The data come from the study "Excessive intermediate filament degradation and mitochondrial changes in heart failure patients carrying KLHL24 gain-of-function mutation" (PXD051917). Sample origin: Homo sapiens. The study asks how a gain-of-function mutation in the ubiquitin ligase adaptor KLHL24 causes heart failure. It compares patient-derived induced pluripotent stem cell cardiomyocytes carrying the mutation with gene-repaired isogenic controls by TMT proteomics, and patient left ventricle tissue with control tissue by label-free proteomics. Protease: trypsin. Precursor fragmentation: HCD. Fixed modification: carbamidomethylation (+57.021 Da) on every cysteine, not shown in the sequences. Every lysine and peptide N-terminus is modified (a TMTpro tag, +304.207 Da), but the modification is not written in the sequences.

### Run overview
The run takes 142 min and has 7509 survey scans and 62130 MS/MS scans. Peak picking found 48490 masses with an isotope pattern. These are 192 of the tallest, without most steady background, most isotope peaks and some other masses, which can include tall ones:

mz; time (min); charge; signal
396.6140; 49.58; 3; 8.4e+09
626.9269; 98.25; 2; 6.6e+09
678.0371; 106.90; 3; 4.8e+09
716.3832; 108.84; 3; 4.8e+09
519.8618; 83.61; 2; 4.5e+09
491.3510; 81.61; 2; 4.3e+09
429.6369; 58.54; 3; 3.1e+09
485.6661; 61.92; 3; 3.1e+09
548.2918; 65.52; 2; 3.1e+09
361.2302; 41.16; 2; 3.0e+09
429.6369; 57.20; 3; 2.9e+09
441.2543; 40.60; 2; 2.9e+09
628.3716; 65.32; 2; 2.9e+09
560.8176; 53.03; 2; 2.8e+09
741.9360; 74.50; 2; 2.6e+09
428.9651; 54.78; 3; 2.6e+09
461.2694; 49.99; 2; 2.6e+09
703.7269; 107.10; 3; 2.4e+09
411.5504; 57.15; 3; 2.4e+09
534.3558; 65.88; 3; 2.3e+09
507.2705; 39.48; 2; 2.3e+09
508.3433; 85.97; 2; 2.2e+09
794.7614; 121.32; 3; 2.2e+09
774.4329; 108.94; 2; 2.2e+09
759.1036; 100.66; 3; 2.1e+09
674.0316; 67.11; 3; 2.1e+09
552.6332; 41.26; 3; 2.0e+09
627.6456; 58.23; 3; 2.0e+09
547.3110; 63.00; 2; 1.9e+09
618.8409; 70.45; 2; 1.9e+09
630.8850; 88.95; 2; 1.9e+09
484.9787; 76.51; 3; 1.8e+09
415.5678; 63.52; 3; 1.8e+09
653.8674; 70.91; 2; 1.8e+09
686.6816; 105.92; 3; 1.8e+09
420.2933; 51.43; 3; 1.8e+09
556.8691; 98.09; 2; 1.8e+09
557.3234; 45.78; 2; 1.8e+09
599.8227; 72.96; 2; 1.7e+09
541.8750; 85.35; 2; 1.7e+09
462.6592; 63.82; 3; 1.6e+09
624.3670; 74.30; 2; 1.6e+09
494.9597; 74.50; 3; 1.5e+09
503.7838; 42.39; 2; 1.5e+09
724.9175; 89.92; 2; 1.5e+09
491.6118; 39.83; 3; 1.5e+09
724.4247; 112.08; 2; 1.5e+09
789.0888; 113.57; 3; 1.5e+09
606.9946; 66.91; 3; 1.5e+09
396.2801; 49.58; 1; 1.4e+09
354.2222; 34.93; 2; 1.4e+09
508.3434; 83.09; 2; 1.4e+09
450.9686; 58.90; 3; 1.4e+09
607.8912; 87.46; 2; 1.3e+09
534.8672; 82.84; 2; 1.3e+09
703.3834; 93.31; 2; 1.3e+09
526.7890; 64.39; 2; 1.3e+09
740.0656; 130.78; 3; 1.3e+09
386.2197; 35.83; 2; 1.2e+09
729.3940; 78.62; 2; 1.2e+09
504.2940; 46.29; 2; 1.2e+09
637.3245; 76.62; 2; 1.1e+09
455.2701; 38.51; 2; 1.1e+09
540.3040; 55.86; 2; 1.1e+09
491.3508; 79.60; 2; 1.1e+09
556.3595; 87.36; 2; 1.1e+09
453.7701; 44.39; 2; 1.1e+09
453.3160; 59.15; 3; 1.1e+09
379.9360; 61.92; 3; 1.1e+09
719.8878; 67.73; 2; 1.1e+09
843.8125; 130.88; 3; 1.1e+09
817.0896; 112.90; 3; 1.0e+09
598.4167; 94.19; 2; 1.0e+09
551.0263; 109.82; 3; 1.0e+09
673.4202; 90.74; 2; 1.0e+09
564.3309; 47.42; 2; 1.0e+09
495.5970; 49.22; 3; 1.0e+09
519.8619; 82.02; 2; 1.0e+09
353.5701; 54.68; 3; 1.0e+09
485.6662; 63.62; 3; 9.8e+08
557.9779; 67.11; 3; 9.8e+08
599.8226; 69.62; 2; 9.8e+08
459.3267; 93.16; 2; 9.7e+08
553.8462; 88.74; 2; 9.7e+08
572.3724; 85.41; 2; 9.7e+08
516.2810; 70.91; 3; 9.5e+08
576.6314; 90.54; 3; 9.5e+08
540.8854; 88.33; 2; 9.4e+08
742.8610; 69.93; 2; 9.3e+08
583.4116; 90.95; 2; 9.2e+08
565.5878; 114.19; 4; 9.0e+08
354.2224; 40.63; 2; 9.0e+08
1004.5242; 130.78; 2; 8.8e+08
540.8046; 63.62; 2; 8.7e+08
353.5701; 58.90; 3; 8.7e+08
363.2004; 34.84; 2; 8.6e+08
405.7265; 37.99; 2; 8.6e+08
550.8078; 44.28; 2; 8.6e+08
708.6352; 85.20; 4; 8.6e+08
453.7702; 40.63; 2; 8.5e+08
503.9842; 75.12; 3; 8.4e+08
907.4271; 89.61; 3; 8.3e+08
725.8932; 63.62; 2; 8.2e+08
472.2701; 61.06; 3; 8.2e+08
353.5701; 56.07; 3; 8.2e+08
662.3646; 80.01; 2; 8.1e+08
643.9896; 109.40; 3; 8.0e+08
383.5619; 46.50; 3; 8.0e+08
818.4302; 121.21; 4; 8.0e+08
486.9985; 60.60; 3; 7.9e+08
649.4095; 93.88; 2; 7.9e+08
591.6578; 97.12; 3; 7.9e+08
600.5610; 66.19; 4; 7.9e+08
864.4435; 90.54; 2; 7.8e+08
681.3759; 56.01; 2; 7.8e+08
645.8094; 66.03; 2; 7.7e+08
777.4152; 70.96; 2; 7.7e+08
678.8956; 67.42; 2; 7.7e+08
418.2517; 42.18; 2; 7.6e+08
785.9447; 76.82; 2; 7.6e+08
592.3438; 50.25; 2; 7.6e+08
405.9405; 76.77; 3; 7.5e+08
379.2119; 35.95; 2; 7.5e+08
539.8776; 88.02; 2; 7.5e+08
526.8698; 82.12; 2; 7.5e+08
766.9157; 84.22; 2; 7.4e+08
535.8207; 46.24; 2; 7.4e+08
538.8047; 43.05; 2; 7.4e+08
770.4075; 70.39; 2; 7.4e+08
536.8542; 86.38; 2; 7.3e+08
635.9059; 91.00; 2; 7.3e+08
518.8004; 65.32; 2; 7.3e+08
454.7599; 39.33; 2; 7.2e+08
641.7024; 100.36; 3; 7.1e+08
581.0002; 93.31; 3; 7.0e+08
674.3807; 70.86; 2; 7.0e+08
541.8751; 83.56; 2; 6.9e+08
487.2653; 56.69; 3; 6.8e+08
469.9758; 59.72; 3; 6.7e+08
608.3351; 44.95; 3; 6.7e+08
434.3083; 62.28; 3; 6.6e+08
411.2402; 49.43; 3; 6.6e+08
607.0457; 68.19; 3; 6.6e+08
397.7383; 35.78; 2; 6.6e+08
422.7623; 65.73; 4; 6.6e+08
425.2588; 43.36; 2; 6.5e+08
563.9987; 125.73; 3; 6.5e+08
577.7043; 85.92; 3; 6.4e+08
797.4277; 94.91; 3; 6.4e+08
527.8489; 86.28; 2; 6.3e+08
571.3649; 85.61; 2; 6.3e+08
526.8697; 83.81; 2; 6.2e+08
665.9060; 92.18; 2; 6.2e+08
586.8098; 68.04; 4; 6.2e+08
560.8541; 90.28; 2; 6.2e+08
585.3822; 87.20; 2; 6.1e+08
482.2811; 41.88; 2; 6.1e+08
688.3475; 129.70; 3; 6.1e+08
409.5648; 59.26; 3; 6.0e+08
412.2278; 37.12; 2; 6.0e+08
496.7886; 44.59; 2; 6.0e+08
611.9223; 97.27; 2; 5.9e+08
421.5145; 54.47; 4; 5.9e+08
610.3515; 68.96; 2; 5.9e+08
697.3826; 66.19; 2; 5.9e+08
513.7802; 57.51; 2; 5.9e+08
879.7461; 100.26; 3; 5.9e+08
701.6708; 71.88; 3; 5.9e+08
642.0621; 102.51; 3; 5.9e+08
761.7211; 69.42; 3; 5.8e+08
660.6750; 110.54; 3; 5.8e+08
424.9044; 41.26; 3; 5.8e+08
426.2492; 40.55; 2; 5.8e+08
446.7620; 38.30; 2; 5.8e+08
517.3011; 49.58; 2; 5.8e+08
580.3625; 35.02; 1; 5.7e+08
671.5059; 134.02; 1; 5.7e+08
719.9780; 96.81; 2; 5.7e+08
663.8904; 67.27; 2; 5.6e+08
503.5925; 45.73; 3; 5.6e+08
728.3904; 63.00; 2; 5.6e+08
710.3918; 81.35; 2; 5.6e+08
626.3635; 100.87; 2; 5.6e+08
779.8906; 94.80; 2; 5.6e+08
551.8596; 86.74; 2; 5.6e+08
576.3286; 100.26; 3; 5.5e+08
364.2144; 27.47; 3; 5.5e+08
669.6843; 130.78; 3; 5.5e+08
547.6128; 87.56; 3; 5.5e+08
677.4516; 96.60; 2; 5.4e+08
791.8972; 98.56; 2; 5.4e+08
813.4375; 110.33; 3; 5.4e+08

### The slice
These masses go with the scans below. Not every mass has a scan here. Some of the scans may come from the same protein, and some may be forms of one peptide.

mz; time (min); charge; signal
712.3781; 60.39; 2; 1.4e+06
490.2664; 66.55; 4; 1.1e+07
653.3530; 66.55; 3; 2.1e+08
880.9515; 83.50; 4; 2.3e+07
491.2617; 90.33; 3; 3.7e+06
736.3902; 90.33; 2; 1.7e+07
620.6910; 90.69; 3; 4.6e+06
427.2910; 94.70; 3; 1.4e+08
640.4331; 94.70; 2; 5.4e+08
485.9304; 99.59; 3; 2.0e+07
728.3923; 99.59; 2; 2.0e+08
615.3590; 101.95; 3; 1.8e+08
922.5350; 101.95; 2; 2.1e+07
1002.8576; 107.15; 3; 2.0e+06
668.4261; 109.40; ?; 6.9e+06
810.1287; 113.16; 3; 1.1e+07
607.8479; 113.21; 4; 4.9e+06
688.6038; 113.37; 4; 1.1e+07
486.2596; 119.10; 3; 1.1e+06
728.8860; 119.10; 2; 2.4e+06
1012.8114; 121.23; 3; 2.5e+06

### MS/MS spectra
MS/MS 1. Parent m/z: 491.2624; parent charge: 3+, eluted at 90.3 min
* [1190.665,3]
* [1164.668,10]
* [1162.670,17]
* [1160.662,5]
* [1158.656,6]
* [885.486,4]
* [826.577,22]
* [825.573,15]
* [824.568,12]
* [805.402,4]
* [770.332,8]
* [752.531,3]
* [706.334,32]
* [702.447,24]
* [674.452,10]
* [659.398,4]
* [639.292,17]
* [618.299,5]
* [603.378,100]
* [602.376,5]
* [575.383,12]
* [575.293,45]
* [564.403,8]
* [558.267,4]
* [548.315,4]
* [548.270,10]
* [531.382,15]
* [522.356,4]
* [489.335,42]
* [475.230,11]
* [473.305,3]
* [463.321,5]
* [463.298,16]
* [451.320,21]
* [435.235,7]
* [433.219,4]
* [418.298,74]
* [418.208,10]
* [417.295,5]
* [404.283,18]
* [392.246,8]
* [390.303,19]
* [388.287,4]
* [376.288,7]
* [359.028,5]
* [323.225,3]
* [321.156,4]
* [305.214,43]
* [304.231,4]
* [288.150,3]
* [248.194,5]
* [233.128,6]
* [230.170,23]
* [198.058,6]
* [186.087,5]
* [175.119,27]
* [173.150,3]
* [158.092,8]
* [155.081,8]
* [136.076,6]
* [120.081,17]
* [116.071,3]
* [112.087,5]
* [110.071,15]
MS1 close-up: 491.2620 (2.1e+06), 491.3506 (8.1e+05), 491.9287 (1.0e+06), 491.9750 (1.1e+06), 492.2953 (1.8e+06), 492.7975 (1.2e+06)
Sequence: LANVMM[Oxidation]GPYR
Probability correct: 0.98
Protein: Vinculin (VCL, P18206)
Annotated peaks:
603.38,b3
418.30,b1
575.29,y5-CH4SO
305.21,whole tag
489.34,b2
706.33,y6-CH4SO
175.12,y1
702.45,b4
390.30,a1
639.29,y5
575.38,a3
475.23,y4-NH3
674.45,a4
418.21,y3-NH3
155.08,internal-GP
770.33,y6
158.09,y1-NH3
435.24,y3
136.08,imm. Y
112.09,imm. R-NH3
186.09,internal-AN
805.40,y7-CH4SO
321.16,y2-NH3

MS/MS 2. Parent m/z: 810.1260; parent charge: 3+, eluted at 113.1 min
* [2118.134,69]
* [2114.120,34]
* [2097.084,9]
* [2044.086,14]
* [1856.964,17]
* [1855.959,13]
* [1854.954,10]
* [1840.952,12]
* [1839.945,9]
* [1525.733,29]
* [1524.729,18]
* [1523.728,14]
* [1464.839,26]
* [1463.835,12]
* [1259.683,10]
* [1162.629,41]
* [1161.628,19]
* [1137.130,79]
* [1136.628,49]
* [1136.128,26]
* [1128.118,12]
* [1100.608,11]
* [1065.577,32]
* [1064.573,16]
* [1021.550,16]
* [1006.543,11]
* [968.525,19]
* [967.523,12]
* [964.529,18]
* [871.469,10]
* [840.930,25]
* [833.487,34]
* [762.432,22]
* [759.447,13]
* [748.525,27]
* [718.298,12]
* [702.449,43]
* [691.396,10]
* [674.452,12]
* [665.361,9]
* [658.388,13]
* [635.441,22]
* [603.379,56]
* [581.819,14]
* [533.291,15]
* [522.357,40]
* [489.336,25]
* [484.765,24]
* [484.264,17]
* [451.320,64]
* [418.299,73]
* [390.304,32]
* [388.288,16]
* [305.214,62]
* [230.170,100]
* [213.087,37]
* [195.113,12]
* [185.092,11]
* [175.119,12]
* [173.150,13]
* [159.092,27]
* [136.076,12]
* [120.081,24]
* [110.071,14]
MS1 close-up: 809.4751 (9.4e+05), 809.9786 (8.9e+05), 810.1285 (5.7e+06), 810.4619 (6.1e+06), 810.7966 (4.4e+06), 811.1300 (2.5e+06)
Against scan 1, this peptide measures about 956.59 Da heavier. The peaks in common include that scan's b1, b2, b3 and b4.
Sequence: LANVMMGPYRQDLLAK
Probability correct: 0.99
Protein: Vinculin (VCL, P18206)
Annotated peaks:
418.30,b1
451.32,y1
305.21,whole tag
603.38,b3
702.45,b4
522.36,y2
833.49,b5
390.30,a1
748.53,y4
1464.84,y10
840.93,b12++
489.34,b2
635.44,y3
964.53,b6
1021.55,b7
136.08,imm. Y
674.45,a4

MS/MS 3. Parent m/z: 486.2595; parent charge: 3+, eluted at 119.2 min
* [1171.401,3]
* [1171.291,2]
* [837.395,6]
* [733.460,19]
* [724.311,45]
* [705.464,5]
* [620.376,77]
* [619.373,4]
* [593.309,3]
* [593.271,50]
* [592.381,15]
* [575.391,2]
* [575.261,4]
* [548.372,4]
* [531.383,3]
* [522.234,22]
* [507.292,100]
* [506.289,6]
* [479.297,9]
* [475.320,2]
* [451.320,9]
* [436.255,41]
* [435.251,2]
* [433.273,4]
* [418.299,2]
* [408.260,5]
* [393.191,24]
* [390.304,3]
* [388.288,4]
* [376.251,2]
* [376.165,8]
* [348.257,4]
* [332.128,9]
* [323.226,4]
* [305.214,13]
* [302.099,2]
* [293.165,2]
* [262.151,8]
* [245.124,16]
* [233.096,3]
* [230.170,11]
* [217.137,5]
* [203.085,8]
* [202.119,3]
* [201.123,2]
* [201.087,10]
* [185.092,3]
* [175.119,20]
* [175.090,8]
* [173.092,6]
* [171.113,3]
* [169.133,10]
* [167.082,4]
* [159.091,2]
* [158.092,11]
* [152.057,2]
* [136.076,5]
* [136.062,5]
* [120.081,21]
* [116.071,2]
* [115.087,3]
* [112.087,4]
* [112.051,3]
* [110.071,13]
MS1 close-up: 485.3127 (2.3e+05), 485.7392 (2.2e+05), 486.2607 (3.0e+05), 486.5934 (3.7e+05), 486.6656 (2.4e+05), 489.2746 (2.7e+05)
Sequence: MALLMAEMSR
Probability correct: 0.99
Protein: Vinculin (VCL, P18206)
Annotated peaks:
507.29,b2
620.38,b3
593.27,y5
724.31,y6
436.26,b1
393.19,y3
522.23,y4
175.12,y1
733.46,b4
245.12,y2-NH3
592.38,a3
305.21,whole tag
158.09,y1-NH3
201.09,internal-AE
332.13,internal-MAE
479.30,a2
203.09,internal-MA
262.15,y2
175.09,internal-MA-CO
376.17,y3-NH3
173.09,internal-AE-CO
837.40,y7
408.26,a1
705.46,a4
112.09,imm. R-NH3
575.26,y5-H2O

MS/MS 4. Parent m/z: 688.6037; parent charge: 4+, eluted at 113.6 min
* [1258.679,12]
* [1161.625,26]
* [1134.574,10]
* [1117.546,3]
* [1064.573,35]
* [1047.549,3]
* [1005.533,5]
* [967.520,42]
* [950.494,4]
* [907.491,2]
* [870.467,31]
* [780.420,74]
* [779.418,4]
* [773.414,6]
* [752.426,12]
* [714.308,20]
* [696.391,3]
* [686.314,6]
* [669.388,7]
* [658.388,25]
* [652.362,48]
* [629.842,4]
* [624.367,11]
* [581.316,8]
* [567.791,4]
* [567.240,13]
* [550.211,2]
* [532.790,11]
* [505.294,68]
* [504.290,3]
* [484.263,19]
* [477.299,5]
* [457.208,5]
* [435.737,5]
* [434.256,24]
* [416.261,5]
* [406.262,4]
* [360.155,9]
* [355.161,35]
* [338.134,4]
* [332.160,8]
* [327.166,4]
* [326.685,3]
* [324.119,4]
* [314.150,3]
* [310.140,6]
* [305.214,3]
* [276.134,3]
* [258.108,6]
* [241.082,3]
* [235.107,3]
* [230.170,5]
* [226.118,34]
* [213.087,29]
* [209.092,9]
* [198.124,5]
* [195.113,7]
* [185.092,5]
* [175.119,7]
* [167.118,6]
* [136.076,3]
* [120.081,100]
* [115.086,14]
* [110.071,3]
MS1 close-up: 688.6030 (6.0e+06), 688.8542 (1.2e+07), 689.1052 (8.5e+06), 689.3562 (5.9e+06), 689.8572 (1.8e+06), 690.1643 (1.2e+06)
Sequence: EAFQPQEPDFPPPPPDLEQLR
Probability correct: 0.99
Protein: Vinculin (VCL, P18206)
Annotated peaks:
120.08,imm. F
780.42,b4
505.29,b2
652.36,b3
967.52,y8
355.16,internal-PQE
1064.57,y9
226.12,internal-QP
870.47,y7
213.09,internal-PD
1161.63,y10
658.39,y5
434.26,b1
714.31,internal-PQEPDF
484.26,y8++
567.24,internal-PQEPD
1258.68,y11
752.43,a4
624.37,a3
532.79,y9++
1134.57,b7
360.16,internal-PDF
581.32,y10++
175.12,y1
195.11,internal-PP
258.11,internal-QE
773.41,y6
167.12,internal-PP-CO
310.14,internal-PPD
477.30,a2
198.12,internal-QP-CO
416.26,y3
457.21,internal-PDFP
185.09,internal-PD-CO
435.74,y7++
1005.53,b6
950.49,y8-NH3
629.84,y11++
406.26,a1
1047.55,y9-NH3
276.13,internal-FQ
305.21,whole tag
1117.55,b7-NH3

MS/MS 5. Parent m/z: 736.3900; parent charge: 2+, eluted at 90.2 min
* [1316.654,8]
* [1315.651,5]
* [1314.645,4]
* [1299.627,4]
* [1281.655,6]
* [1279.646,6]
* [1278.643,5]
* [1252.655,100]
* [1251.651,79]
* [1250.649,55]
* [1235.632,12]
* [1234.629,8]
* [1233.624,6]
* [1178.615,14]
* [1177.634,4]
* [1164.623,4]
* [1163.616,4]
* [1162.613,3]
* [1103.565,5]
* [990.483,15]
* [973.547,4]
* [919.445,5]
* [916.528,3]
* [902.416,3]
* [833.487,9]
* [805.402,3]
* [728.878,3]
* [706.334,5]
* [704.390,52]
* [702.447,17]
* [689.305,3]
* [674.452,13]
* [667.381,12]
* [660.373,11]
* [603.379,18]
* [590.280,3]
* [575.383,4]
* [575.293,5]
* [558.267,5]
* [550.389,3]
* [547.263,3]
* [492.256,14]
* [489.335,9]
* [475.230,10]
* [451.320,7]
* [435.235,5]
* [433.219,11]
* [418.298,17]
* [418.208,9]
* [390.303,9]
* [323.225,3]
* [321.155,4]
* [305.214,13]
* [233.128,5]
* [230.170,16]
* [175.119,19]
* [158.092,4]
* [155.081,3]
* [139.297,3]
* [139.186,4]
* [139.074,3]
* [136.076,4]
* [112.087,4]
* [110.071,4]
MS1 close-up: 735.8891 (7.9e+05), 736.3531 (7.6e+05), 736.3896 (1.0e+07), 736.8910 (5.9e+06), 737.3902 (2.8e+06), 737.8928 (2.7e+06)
The same neutral mass as scan 1, at another charge and at about the same time. The peaks in common include that scan's b1, b2, b3, b4, y1 and y3.
Sequence: LANVMM[Oxidation]GPYR
Probability correct: 0.95
Protein: Vinculin (VCL, P18206)
Annotated peaks:
704.39,p-CH4SO++
175.12,y1
603.38,b3
702.45,b4
418.30,b1
990.48,y9-CH4SO
492.26,y4
674.45,a4
305.21,whole tag
475.23,y4-NH3
390.30,a1
418.21,y3-NH3
489.34,b2
833.49,b5
1279.65,b9-H2O
575.29,y5-CH4SO
919.45,y8-CH4SO
706.33,y6-CH4SO
435.24,y3
973.55,b7-CH4SO
321.16,y2-NH3
112.09,imm. R-NH3
158.09,y1-NH3
136.08,imm. Y
575.38,a3
916.53,b6-CH4SO
805.40,y7-CH4SO

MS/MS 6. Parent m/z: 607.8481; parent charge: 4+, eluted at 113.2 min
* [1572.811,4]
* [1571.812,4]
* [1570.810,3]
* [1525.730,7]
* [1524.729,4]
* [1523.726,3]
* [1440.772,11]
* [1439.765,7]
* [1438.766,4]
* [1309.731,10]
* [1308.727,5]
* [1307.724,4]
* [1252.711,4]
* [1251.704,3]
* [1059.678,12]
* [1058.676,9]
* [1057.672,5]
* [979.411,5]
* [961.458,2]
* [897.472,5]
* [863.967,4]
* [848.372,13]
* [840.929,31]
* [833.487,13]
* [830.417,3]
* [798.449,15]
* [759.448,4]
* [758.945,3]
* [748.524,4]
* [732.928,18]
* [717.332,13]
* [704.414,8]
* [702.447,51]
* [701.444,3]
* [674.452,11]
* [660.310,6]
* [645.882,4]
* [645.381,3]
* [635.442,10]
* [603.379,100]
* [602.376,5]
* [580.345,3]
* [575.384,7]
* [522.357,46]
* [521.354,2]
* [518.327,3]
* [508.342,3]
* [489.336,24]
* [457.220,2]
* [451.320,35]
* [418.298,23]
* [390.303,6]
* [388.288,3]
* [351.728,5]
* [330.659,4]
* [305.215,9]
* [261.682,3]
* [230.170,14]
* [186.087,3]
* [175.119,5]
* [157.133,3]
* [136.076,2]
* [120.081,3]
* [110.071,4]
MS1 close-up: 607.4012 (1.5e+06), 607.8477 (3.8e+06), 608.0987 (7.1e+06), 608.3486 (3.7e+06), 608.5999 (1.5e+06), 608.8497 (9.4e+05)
Same neutral mass as scan 2, at another charge and at about the same time. The peaks in common include scan 2's b3, b4, b5, b12++, y1, y2, y3 and y4.
Sequence: LANVMMGPYRQDLLAK
Probability correct: 0.99
Protein: Vinculin (VCL, P18206)
Annotated peaks:
603.38,b3
702.45,b4
522.36,y2
451.32,y1
840.93,b12++
489.34,b2
418.30,b1
732.93,y10++
798.45,y11++
833.49,b5
674.45,a4
635.44,y3
305.22,whole tag
704.41,y9++
575.38,a3
660.31,internal-PYRQD
390.30,a1
897.47,b13++
863.97,y12++
748.52,y4
261.68,y2++
186.09,internal-AN
136.08,imm. Y

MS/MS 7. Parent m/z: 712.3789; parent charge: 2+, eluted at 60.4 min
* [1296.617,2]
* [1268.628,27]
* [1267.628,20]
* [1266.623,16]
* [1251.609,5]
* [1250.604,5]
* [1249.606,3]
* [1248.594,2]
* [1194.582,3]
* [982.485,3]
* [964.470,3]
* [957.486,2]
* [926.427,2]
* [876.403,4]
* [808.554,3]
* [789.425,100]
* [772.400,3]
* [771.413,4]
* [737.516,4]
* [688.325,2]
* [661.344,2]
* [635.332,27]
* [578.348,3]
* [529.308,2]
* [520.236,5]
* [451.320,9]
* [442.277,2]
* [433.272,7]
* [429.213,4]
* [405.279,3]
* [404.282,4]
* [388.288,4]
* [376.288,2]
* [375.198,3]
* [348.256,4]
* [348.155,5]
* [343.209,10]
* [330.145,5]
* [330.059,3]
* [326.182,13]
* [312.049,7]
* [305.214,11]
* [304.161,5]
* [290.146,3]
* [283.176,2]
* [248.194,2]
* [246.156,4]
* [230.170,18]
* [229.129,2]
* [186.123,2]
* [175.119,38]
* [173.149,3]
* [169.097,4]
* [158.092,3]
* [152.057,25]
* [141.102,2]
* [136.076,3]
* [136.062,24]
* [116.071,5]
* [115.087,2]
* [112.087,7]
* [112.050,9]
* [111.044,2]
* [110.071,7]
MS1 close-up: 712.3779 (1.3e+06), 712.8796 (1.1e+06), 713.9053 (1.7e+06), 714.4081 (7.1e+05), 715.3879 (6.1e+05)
Sequence: QSDPYSVPAR
Probability correct: 0.99
Protein: Vinculin (VCL, P18206)
Annotated peaks:
789.43,y7
175.12,y1
635.33,b3
326.18,y3-NH3
305.21,whole tag
343.21,y3
433.27,b1
112.09,imm. R-NH3
330.15,internal-PYS-H2O
348.16,internal-PYS
771.41,y7-H2O
169.10,internal-PA
246.16,y2
405.28,a1
158.09,y1-NH3
772.40,y7-NH3
982.49,b6
136.08,imm. Y
964.47,b6-H2O
141.10,internal-PA-CO
442.28,y4
229.13,y2-NH3
529.31,y5

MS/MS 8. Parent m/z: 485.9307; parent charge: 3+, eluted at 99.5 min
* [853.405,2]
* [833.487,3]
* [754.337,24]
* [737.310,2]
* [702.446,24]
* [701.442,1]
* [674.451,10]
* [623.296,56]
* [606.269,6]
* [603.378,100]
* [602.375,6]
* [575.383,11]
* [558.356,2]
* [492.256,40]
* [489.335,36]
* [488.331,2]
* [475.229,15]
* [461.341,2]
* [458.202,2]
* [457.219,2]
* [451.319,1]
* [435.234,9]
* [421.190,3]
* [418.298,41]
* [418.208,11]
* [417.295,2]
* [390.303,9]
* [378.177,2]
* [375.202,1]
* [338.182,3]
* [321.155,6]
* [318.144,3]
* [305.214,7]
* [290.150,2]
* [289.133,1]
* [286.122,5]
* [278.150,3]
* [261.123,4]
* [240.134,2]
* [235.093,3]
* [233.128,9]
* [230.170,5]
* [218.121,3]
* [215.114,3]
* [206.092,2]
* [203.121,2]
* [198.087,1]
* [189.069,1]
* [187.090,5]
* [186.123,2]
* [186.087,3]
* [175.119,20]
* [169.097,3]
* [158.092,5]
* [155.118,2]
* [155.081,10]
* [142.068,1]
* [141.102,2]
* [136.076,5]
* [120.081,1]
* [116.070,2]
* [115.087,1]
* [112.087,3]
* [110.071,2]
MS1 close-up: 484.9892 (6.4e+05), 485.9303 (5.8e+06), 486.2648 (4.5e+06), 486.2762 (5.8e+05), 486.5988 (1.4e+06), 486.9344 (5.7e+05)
Relative to scan 1, this peptide measures about 16.00 Da lighter. Recurring here: that scan's b1, b2, b3, b4, y1 and y3. Shifted by that mass: scan 1's y5 to 623.30, y6 to 754.34.
Sequence: LANVMMGPYR
Probability correct: 0.99
Protein: Vinculin (VCL, P18206)
Annotated peaks:
603.38,b3
623.30,y5
418.30,b1
492.26,y4
489.34,b2
754.34,y6
702.45,b4
175.12,y1
475.23,y4-NH3
575.38,a3
418.21,y3-NH3
155.08,internal-GP
674.45,a4
435.23,y3
390.30,a1
233.13,internal-PY-CO
305.21,whole tag
606.27,y5-NH3
321.16,y2-NH3
136.08,imm. Y
158.09,y1-NH3
286.12,internal-MGP
261.12,internal-PY
318.14,internal-GPY
218.12,y3++
186.09,internal-AN
338.18,y2
833.49,b5
112.09,imm. R-NH3
853.41,y7
461.34,a2
737.31,y6-NH3
189.07,internal-MG

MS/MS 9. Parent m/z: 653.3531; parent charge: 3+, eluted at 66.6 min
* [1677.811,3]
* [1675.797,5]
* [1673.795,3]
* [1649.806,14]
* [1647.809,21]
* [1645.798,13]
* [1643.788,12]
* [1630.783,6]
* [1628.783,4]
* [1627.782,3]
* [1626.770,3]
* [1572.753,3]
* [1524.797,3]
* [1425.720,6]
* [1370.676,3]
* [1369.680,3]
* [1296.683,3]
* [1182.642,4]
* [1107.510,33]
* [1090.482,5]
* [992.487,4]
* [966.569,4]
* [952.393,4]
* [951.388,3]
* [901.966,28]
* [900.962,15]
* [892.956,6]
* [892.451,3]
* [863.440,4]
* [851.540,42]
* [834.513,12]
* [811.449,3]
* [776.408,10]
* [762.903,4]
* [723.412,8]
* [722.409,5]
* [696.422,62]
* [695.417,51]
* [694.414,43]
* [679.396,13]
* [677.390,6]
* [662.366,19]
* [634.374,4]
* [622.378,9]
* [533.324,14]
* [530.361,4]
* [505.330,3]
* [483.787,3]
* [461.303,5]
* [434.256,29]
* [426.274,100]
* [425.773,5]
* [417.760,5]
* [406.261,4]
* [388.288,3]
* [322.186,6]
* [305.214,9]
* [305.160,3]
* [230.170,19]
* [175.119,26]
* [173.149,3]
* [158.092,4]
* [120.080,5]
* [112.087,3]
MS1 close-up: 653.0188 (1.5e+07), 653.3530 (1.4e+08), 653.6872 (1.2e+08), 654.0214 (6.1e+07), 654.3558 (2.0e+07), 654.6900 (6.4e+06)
Sequence: EVENSEDPKFR
Probability correct: 0.99
Protein: Vinculin (VCL, P18206)
Annotated peaks:
426.27,y4++
851.54,y4
1107.51,b7
434.26,b1
175.12,y1
662.37,b3
533.32,b2
834.51,y4-NH3
776.41,b4
305.21,whole tag
1425.72,y9
322.19,y2
417.76,y4-NH3++
120.08,imm. F
1090.48,b7-NH3
992.49,b6
530.36,internal-PK
1182.64,y7
406.26,a1
966.57,y5
762.90,y10++
158.09,y1-NH3
863.44,b5
634.37,a3
305.16,y2-NH3
505.33,a2
1296.68,y8
1524.80,y10
112.09,imm. R-NH3
483.79,y5++

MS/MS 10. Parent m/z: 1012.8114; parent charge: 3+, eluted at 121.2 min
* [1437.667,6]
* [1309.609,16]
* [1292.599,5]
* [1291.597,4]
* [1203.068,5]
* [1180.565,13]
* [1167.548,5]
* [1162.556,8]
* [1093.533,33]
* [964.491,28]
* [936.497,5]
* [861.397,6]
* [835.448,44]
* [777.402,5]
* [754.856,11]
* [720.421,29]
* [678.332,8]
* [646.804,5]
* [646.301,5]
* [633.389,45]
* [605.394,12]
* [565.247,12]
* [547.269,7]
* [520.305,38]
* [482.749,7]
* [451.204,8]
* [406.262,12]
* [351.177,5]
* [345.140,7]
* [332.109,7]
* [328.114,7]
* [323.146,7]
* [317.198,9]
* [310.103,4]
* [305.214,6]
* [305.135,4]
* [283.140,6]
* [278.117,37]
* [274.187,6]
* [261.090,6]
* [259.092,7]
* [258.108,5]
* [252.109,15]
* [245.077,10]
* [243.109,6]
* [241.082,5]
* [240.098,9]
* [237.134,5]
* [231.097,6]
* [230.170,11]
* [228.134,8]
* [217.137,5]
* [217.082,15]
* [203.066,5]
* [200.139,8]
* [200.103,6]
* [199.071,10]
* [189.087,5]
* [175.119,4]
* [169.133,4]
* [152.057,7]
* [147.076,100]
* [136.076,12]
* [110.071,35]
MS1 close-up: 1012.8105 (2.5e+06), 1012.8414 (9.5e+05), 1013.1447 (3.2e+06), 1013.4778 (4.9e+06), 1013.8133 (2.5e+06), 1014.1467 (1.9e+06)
Sequence: TNISDEESEQATEMLVHNAQNLMQ
Probability correct: 0.99
Protein: Vinculin (VCL, P18206)
Annotated peaks:
147.08,y1
633.39,b3
835.45,b5
520.31,b2
278.12,y2
110.07,imm. H
1093.53,b7
720.42,b4
964.49,b6
1309.61,b9
217.08,internal-ES
252.11,internal-HN
1180.57,b8
406.26,b1
605.39,a3
199.07,internal-ES-H2O
245.08,internal-DE
240.10,internal-EQ-H2O
228.13,internal-NI
200.14,internal-NI-CO
451.20,internal-HNAQ
1162.56,b8-H2O
259.09,internal-EE
345.14,internal-SEQ
323.15,internal-HNA
332.11,internal-SDE
1437.67,b10
261.09,y2-NH3
231.10,internal-TE
305.21,whole tag
200.10,internal-QA
243.11,internal-QN
241.08,internal-EE-H2O
203.07,internal-SD
258.11,internal-EQ
1292.60,b9-H2O isotope
936.50,a6
351.18,internal-VHN
237.13,internal-VH
189.09,internal-ES-CO
1291.60,b9-H2O

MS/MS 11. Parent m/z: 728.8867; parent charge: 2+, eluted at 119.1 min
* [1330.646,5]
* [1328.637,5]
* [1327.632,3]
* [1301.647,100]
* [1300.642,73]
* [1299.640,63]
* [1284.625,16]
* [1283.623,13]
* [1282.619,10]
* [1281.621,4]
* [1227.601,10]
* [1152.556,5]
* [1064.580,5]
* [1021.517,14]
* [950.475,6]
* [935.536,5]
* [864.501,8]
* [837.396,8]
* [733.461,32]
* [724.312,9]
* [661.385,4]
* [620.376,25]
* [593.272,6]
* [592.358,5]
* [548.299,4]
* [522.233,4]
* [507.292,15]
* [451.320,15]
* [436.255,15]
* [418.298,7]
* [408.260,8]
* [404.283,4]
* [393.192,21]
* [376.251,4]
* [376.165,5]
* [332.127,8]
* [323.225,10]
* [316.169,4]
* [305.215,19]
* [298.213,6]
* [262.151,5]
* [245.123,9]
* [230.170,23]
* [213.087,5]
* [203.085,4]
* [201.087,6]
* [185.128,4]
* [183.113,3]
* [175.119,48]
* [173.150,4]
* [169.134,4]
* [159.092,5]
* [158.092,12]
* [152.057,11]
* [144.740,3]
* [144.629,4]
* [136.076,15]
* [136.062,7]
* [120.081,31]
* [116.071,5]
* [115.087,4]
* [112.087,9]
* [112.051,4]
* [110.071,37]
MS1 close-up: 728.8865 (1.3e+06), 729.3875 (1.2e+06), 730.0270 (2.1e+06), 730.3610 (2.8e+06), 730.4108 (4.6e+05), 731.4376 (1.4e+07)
Same neutral mass as scan 3, at another charge and at about the same time. Shared peaks include that scan's b4, y1, y2, y3, y4, y5, y6 and y7.
Sequence: MALLMAEMSR
Probability correct: 0.99
Protein: Vinculin (VCL, P18206)
Annotated peaks:
175.12,y1
733.46,b4
620.38,b3
393.19,y3
305.22,whole tag
507.29,b2
436.26,b1
1021.52,y9
158.09,y1-NH3
112.09,imm. R-NH3
245.12,y2-NH3
724.31,y6
864.50,b5
408.26,a1
837.40,y7
332.13,internal-MAE
593.27,y5
950.48,y8
298.21,internal-ALL
1064.58,b7
262.15,y2
376.17,y3-NH3
935.54,b6
316.17,internal-LMA
522.23,y4

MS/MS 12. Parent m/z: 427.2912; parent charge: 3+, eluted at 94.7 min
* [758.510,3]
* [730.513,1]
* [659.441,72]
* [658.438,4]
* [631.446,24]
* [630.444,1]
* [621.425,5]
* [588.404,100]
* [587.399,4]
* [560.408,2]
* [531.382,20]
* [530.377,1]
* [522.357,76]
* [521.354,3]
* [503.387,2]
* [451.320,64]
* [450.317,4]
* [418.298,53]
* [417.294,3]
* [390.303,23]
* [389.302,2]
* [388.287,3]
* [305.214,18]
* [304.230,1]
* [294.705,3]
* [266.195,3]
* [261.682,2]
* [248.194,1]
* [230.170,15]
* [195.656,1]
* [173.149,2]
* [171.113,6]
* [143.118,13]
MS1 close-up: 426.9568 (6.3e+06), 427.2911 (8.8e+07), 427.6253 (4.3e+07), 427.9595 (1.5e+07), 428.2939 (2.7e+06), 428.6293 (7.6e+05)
Sequence: ILGAVAK
Probability correct: 0.90
Not ruled out: IIGAVAK - 0.10
I/L variants: identical fragment masses.
Protein: Vinculin (VCL, P18206) (or a close relative)
Annotated peaks (first sequence):
588.40,b3
522.36,y2
659.44,b4
451.32,y1
418.30,b1
631.45,a4
390.30,a1
531.38,b2
305.21,whole tag
143.12,internal-LG-CO
171.11,internal-LG
621.43,y3
758.51,b5
261.68,y2++
503.39,a2
560.41,a3
730.51,a5

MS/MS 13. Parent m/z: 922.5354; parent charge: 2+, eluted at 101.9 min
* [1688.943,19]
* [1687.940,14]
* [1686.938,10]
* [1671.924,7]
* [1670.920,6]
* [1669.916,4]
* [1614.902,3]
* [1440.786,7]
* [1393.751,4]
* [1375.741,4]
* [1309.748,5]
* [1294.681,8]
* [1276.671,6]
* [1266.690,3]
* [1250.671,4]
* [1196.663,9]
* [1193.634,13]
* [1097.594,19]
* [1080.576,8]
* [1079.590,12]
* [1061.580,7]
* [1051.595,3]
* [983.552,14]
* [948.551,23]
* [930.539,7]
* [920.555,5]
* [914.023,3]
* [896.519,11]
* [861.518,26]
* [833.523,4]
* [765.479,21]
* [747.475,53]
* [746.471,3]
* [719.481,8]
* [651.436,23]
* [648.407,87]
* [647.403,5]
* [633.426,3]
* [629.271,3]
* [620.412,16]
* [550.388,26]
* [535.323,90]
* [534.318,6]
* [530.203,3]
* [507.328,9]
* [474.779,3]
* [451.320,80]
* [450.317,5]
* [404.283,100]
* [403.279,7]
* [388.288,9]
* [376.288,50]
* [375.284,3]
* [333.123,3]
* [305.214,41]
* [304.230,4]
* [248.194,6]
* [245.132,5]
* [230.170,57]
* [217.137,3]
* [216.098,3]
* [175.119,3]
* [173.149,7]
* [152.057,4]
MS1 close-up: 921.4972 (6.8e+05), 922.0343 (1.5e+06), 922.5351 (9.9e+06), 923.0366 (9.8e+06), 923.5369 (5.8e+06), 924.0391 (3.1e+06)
Sequence: VMLVNSMNTVK
Probability correct: 0.99
Protein: Vinculin (VCL, P18206)
Annotated peaks:
404.28,b1
535.32,b2
648.41,b3
451.32,y1
747.48,b4
376.29,a1
305.21,whole tag
861.52,b5
550.39,y2
948.55,b6
651.44,y3
765.48,y4
1097.59,y7
620.41,a3
983.55,y6
1193.63,b8
1079.59,b7
896.52,y5
1196.66,y8
507.33,a2
1294.68,b9
719.48,a4
1080.58,y7-NH3
930.54,b6-H2O
1440.79,y10
1061.58,b7-H2O
1276.67,b9-H2O
245.13,internal-ML
920.56,a6
1309.75,y9
833.52,a5
1393.75,b10
1375.74,b10-H2O
217.14,internal-ML-CO
216.10,internal-NT
1051.60,a7
914.02,p-NH3++
333.12,internal-NSM
633.43,y3-H2O
1266.69,a9

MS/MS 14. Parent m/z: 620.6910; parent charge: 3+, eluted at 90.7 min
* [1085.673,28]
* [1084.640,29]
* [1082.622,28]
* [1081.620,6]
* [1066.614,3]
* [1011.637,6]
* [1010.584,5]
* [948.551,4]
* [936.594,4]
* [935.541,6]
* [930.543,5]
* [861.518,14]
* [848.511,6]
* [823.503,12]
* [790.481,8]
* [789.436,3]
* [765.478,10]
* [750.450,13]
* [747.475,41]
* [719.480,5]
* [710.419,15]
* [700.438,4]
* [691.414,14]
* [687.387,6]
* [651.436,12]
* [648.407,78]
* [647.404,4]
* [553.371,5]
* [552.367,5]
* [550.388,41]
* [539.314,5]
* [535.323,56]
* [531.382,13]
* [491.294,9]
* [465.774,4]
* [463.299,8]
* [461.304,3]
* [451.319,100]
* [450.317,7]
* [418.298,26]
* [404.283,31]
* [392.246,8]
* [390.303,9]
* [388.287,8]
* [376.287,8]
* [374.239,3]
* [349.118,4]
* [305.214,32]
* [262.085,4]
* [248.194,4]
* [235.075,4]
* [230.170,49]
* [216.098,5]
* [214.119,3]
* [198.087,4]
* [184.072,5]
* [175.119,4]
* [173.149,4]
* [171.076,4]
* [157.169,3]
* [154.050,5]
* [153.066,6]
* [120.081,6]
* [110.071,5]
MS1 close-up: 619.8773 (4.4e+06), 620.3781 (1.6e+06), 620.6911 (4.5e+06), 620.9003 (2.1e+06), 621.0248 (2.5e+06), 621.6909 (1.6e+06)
Against scan 13, this peptide measures about 15.99 Da heavier. Shared peaks include scan 13's b3, b4, b5, b6, y1, y2, y3 and y4.
Sequence: VMLVNSM[Oxidation]NTVK
Probability correct: 0.99
Protein: Vinculin (VCL, P18206)
Annotated peaks:
451.32,y1
648.41,b3
535.32,b2
550.39,y2
747.48,b4
305.21,whole tag
404.28,b1
861.52,b5
651.44,y3
765.48,y4
376.29,a1
848.51,y5-CH4SO
935.54,y6-CH4SO
216.10,internal-NT
930.54,b6-H2O
719.48,a4
948.55,b6
262.09,internal-M[Oxidation]N
198.09,internal-NT-H2O
235.08,internal-SM[Oxidation]
349.12,internal-NSM[Oxidation]
214.12,internal-VN
374.24,y4-H2O++

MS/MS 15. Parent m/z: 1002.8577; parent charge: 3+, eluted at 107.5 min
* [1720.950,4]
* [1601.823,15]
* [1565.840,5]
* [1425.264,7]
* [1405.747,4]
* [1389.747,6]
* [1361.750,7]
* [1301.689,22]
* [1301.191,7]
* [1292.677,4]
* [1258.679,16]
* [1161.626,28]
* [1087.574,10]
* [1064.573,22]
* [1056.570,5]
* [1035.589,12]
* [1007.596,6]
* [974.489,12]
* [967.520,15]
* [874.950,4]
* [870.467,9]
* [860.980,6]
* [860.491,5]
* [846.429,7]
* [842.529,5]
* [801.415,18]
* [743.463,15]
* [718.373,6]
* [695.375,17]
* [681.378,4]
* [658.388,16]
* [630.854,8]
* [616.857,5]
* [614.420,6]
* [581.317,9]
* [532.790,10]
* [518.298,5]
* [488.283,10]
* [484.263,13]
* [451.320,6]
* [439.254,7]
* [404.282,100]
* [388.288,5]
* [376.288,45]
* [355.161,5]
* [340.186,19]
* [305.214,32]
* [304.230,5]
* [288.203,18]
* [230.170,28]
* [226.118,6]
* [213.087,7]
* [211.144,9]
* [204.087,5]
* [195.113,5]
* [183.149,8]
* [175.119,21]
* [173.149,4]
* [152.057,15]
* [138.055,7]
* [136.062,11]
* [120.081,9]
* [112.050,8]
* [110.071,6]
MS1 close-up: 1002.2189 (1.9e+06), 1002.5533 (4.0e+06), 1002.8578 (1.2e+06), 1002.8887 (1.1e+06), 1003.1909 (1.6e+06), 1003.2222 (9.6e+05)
Against scan 4, this peptide measures about 255.17 Da heavier. Shared peaks include that scan's y7, y8, y8++, y9, y9++, y10, y10++ and y11. Moved by the same mass: that scan's b4 to 1035.59 (b6 here), b7 to 1389.75 (b9 here).
Sequence: VREAFQPQEPDFPPPPPDLEQLR
Probability correct: 0.99
Protein: Vinculin (VCL, P18206)
Annotated peaks:
404.28,b1
376.29,a1
305.21,whole tag
1161.63,y10
1064.57,y9
175.12,y1
288.20,y2
801.42,b11++
695.38,b9++
658.39,y5
1258.68,y11
967.52,y8
1601.82,b11
484.26,y8++
1035.59,b6
532.79,y9++
581.32,y10++
870.47,y7
120.08,imm. F
630.85,b8++
1361.75,a9
213.09,internal-PD
1389.75,b9
1007.60,a6
226.12,internal-QP
518.30,b6++
195.11,internal-PP
355.16,internal-PQE
874.95,b12++
1405.75,y12
Further peaks fit a co-eluting peptide: VPLEVQEADEAKLQQTEAELR (3+, m/z 1002.22): y4 488.28, b3 614.42, y6 718.37, b4 743.46, b5 842.53, y7 846.43, y8 974.49, y9 1087.57

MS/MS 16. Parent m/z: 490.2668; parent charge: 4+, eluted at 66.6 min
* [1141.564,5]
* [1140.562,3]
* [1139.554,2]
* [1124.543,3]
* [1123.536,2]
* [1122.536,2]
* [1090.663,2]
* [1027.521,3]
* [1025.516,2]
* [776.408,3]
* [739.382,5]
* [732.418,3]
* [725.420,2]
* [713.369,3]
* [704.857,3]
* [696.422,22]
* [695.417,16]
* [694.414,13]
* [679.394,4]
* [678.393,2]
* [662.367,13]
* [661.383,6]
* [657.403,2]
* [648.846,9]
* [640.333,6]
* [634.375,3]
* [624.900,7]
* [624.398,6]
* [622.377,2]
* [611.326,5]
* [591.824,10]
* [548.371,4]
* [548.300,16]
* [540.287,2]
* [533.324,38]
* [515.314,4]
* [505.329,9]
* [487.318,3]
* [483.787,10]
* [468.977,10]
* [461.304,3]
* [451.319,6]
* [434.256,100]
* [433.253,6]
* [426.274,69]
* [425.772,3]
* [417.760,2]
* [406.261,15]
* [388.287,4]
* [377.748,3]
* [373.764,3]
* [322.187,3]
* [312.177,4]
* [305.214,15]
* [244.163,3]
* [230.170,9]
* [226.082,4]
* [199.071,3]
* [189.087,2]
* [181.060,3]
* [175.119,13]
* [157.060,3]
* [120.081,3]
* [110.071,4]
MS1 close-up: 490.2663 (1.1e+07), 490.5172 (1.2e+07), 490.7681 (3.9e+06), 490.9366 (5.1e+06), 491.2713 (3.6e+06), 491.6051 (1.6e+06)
The same neutral mass as scan 9, at another charge and at about the same time. Recurring here: that scan's b1, b2, b3, b4, y1, y2, y4++ and y5++.
Sequence: EVENSEDPKFR
Probability correct: 0.99
Protein: Vinculin (VCL, P18206)
Annotated peaks:
434.26,b1
426.27,y4++
533.32,b2
406.26,a1
305.21,whole tag
175.12,y1
662.37,b3
591.82,y7++
483.79,y5++
648.85,y8++
505.33,a2
640.33,y8-NH3++
515.31,b2-H2O
713.37,y9++
776.41,b4
322.19,y2
704.86,y9-NH3++
377.75,y3++
634.38,a3
120.08,imm. F
417.76,y4-NH3++
Further peaks fit a co-eluting peptide: ENLAQAVEHR (3+, m/z 490.94): y2 312.18, y4 540.29, b2 548.30, y5 611.33, b3 661.38, b4 732.42, y6 739.38

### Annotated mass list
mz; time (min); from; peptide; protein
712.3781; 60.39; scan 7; QSDPYSVPAR; VCL
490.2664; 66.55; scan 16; EVENSEDPKFR; VCL
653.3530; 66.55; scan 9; EVENSEDPKFR; VCL
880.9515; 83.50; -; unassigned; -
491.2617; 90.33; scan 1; LANVMM[Oxidation]GPYR; VCL
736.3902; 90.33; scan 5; LANVMM[Oxidation]GPYR; VCL
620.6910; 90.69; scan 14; VMLVNSM[Oxidation]NTVK; VCL
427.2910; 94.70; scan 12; ILGAVAK; VCL (or a close relative)
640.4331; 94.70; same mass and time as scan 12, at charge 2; ILGAVAK; VCL (or a close relative)
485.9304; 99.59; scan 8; LANVMMGPYR; VCL
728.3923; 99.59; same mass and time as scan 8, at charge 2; LANVMMGPYR; VCL
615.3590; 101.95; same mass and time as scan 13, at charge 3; VMLVNSMNTVK; VCL
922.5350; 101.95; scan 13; VMLVNSMNTVK; VCL
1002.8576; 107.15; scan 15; VREAFQPQEPDFPPPPPDLEQLR; VCL
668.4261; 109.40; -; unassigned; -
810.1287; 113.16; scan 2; LANVMMGPYRQDLLAK; VCL
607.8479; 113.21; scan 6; LANVMMGPYRQDLLAK; VCL
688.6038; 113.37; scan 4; EAFQPQEPDFPPPPPDLEQLR; VCL
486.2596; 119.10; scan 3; MALLMAEMSR; VCL
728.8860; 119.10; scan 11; MALLMAEMSR; VCL
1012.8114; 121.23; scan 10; TNISDEESEQATEMLVHNAQNLMQ; VCL

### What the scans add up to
- Scans 1, 2, 3, 4, 5, 6, 7, 8, 9, 10, 11, 12, 13, 14, 15 and 16: 10 peptides of Vinculin (VCL, P18206). These scans cover residues 96-105, 189-199, 529-544, 770-780, 824-853, 994-1003 and 1077-1100 of its 1134 residues. 1 of the peptides could also come from a close relative.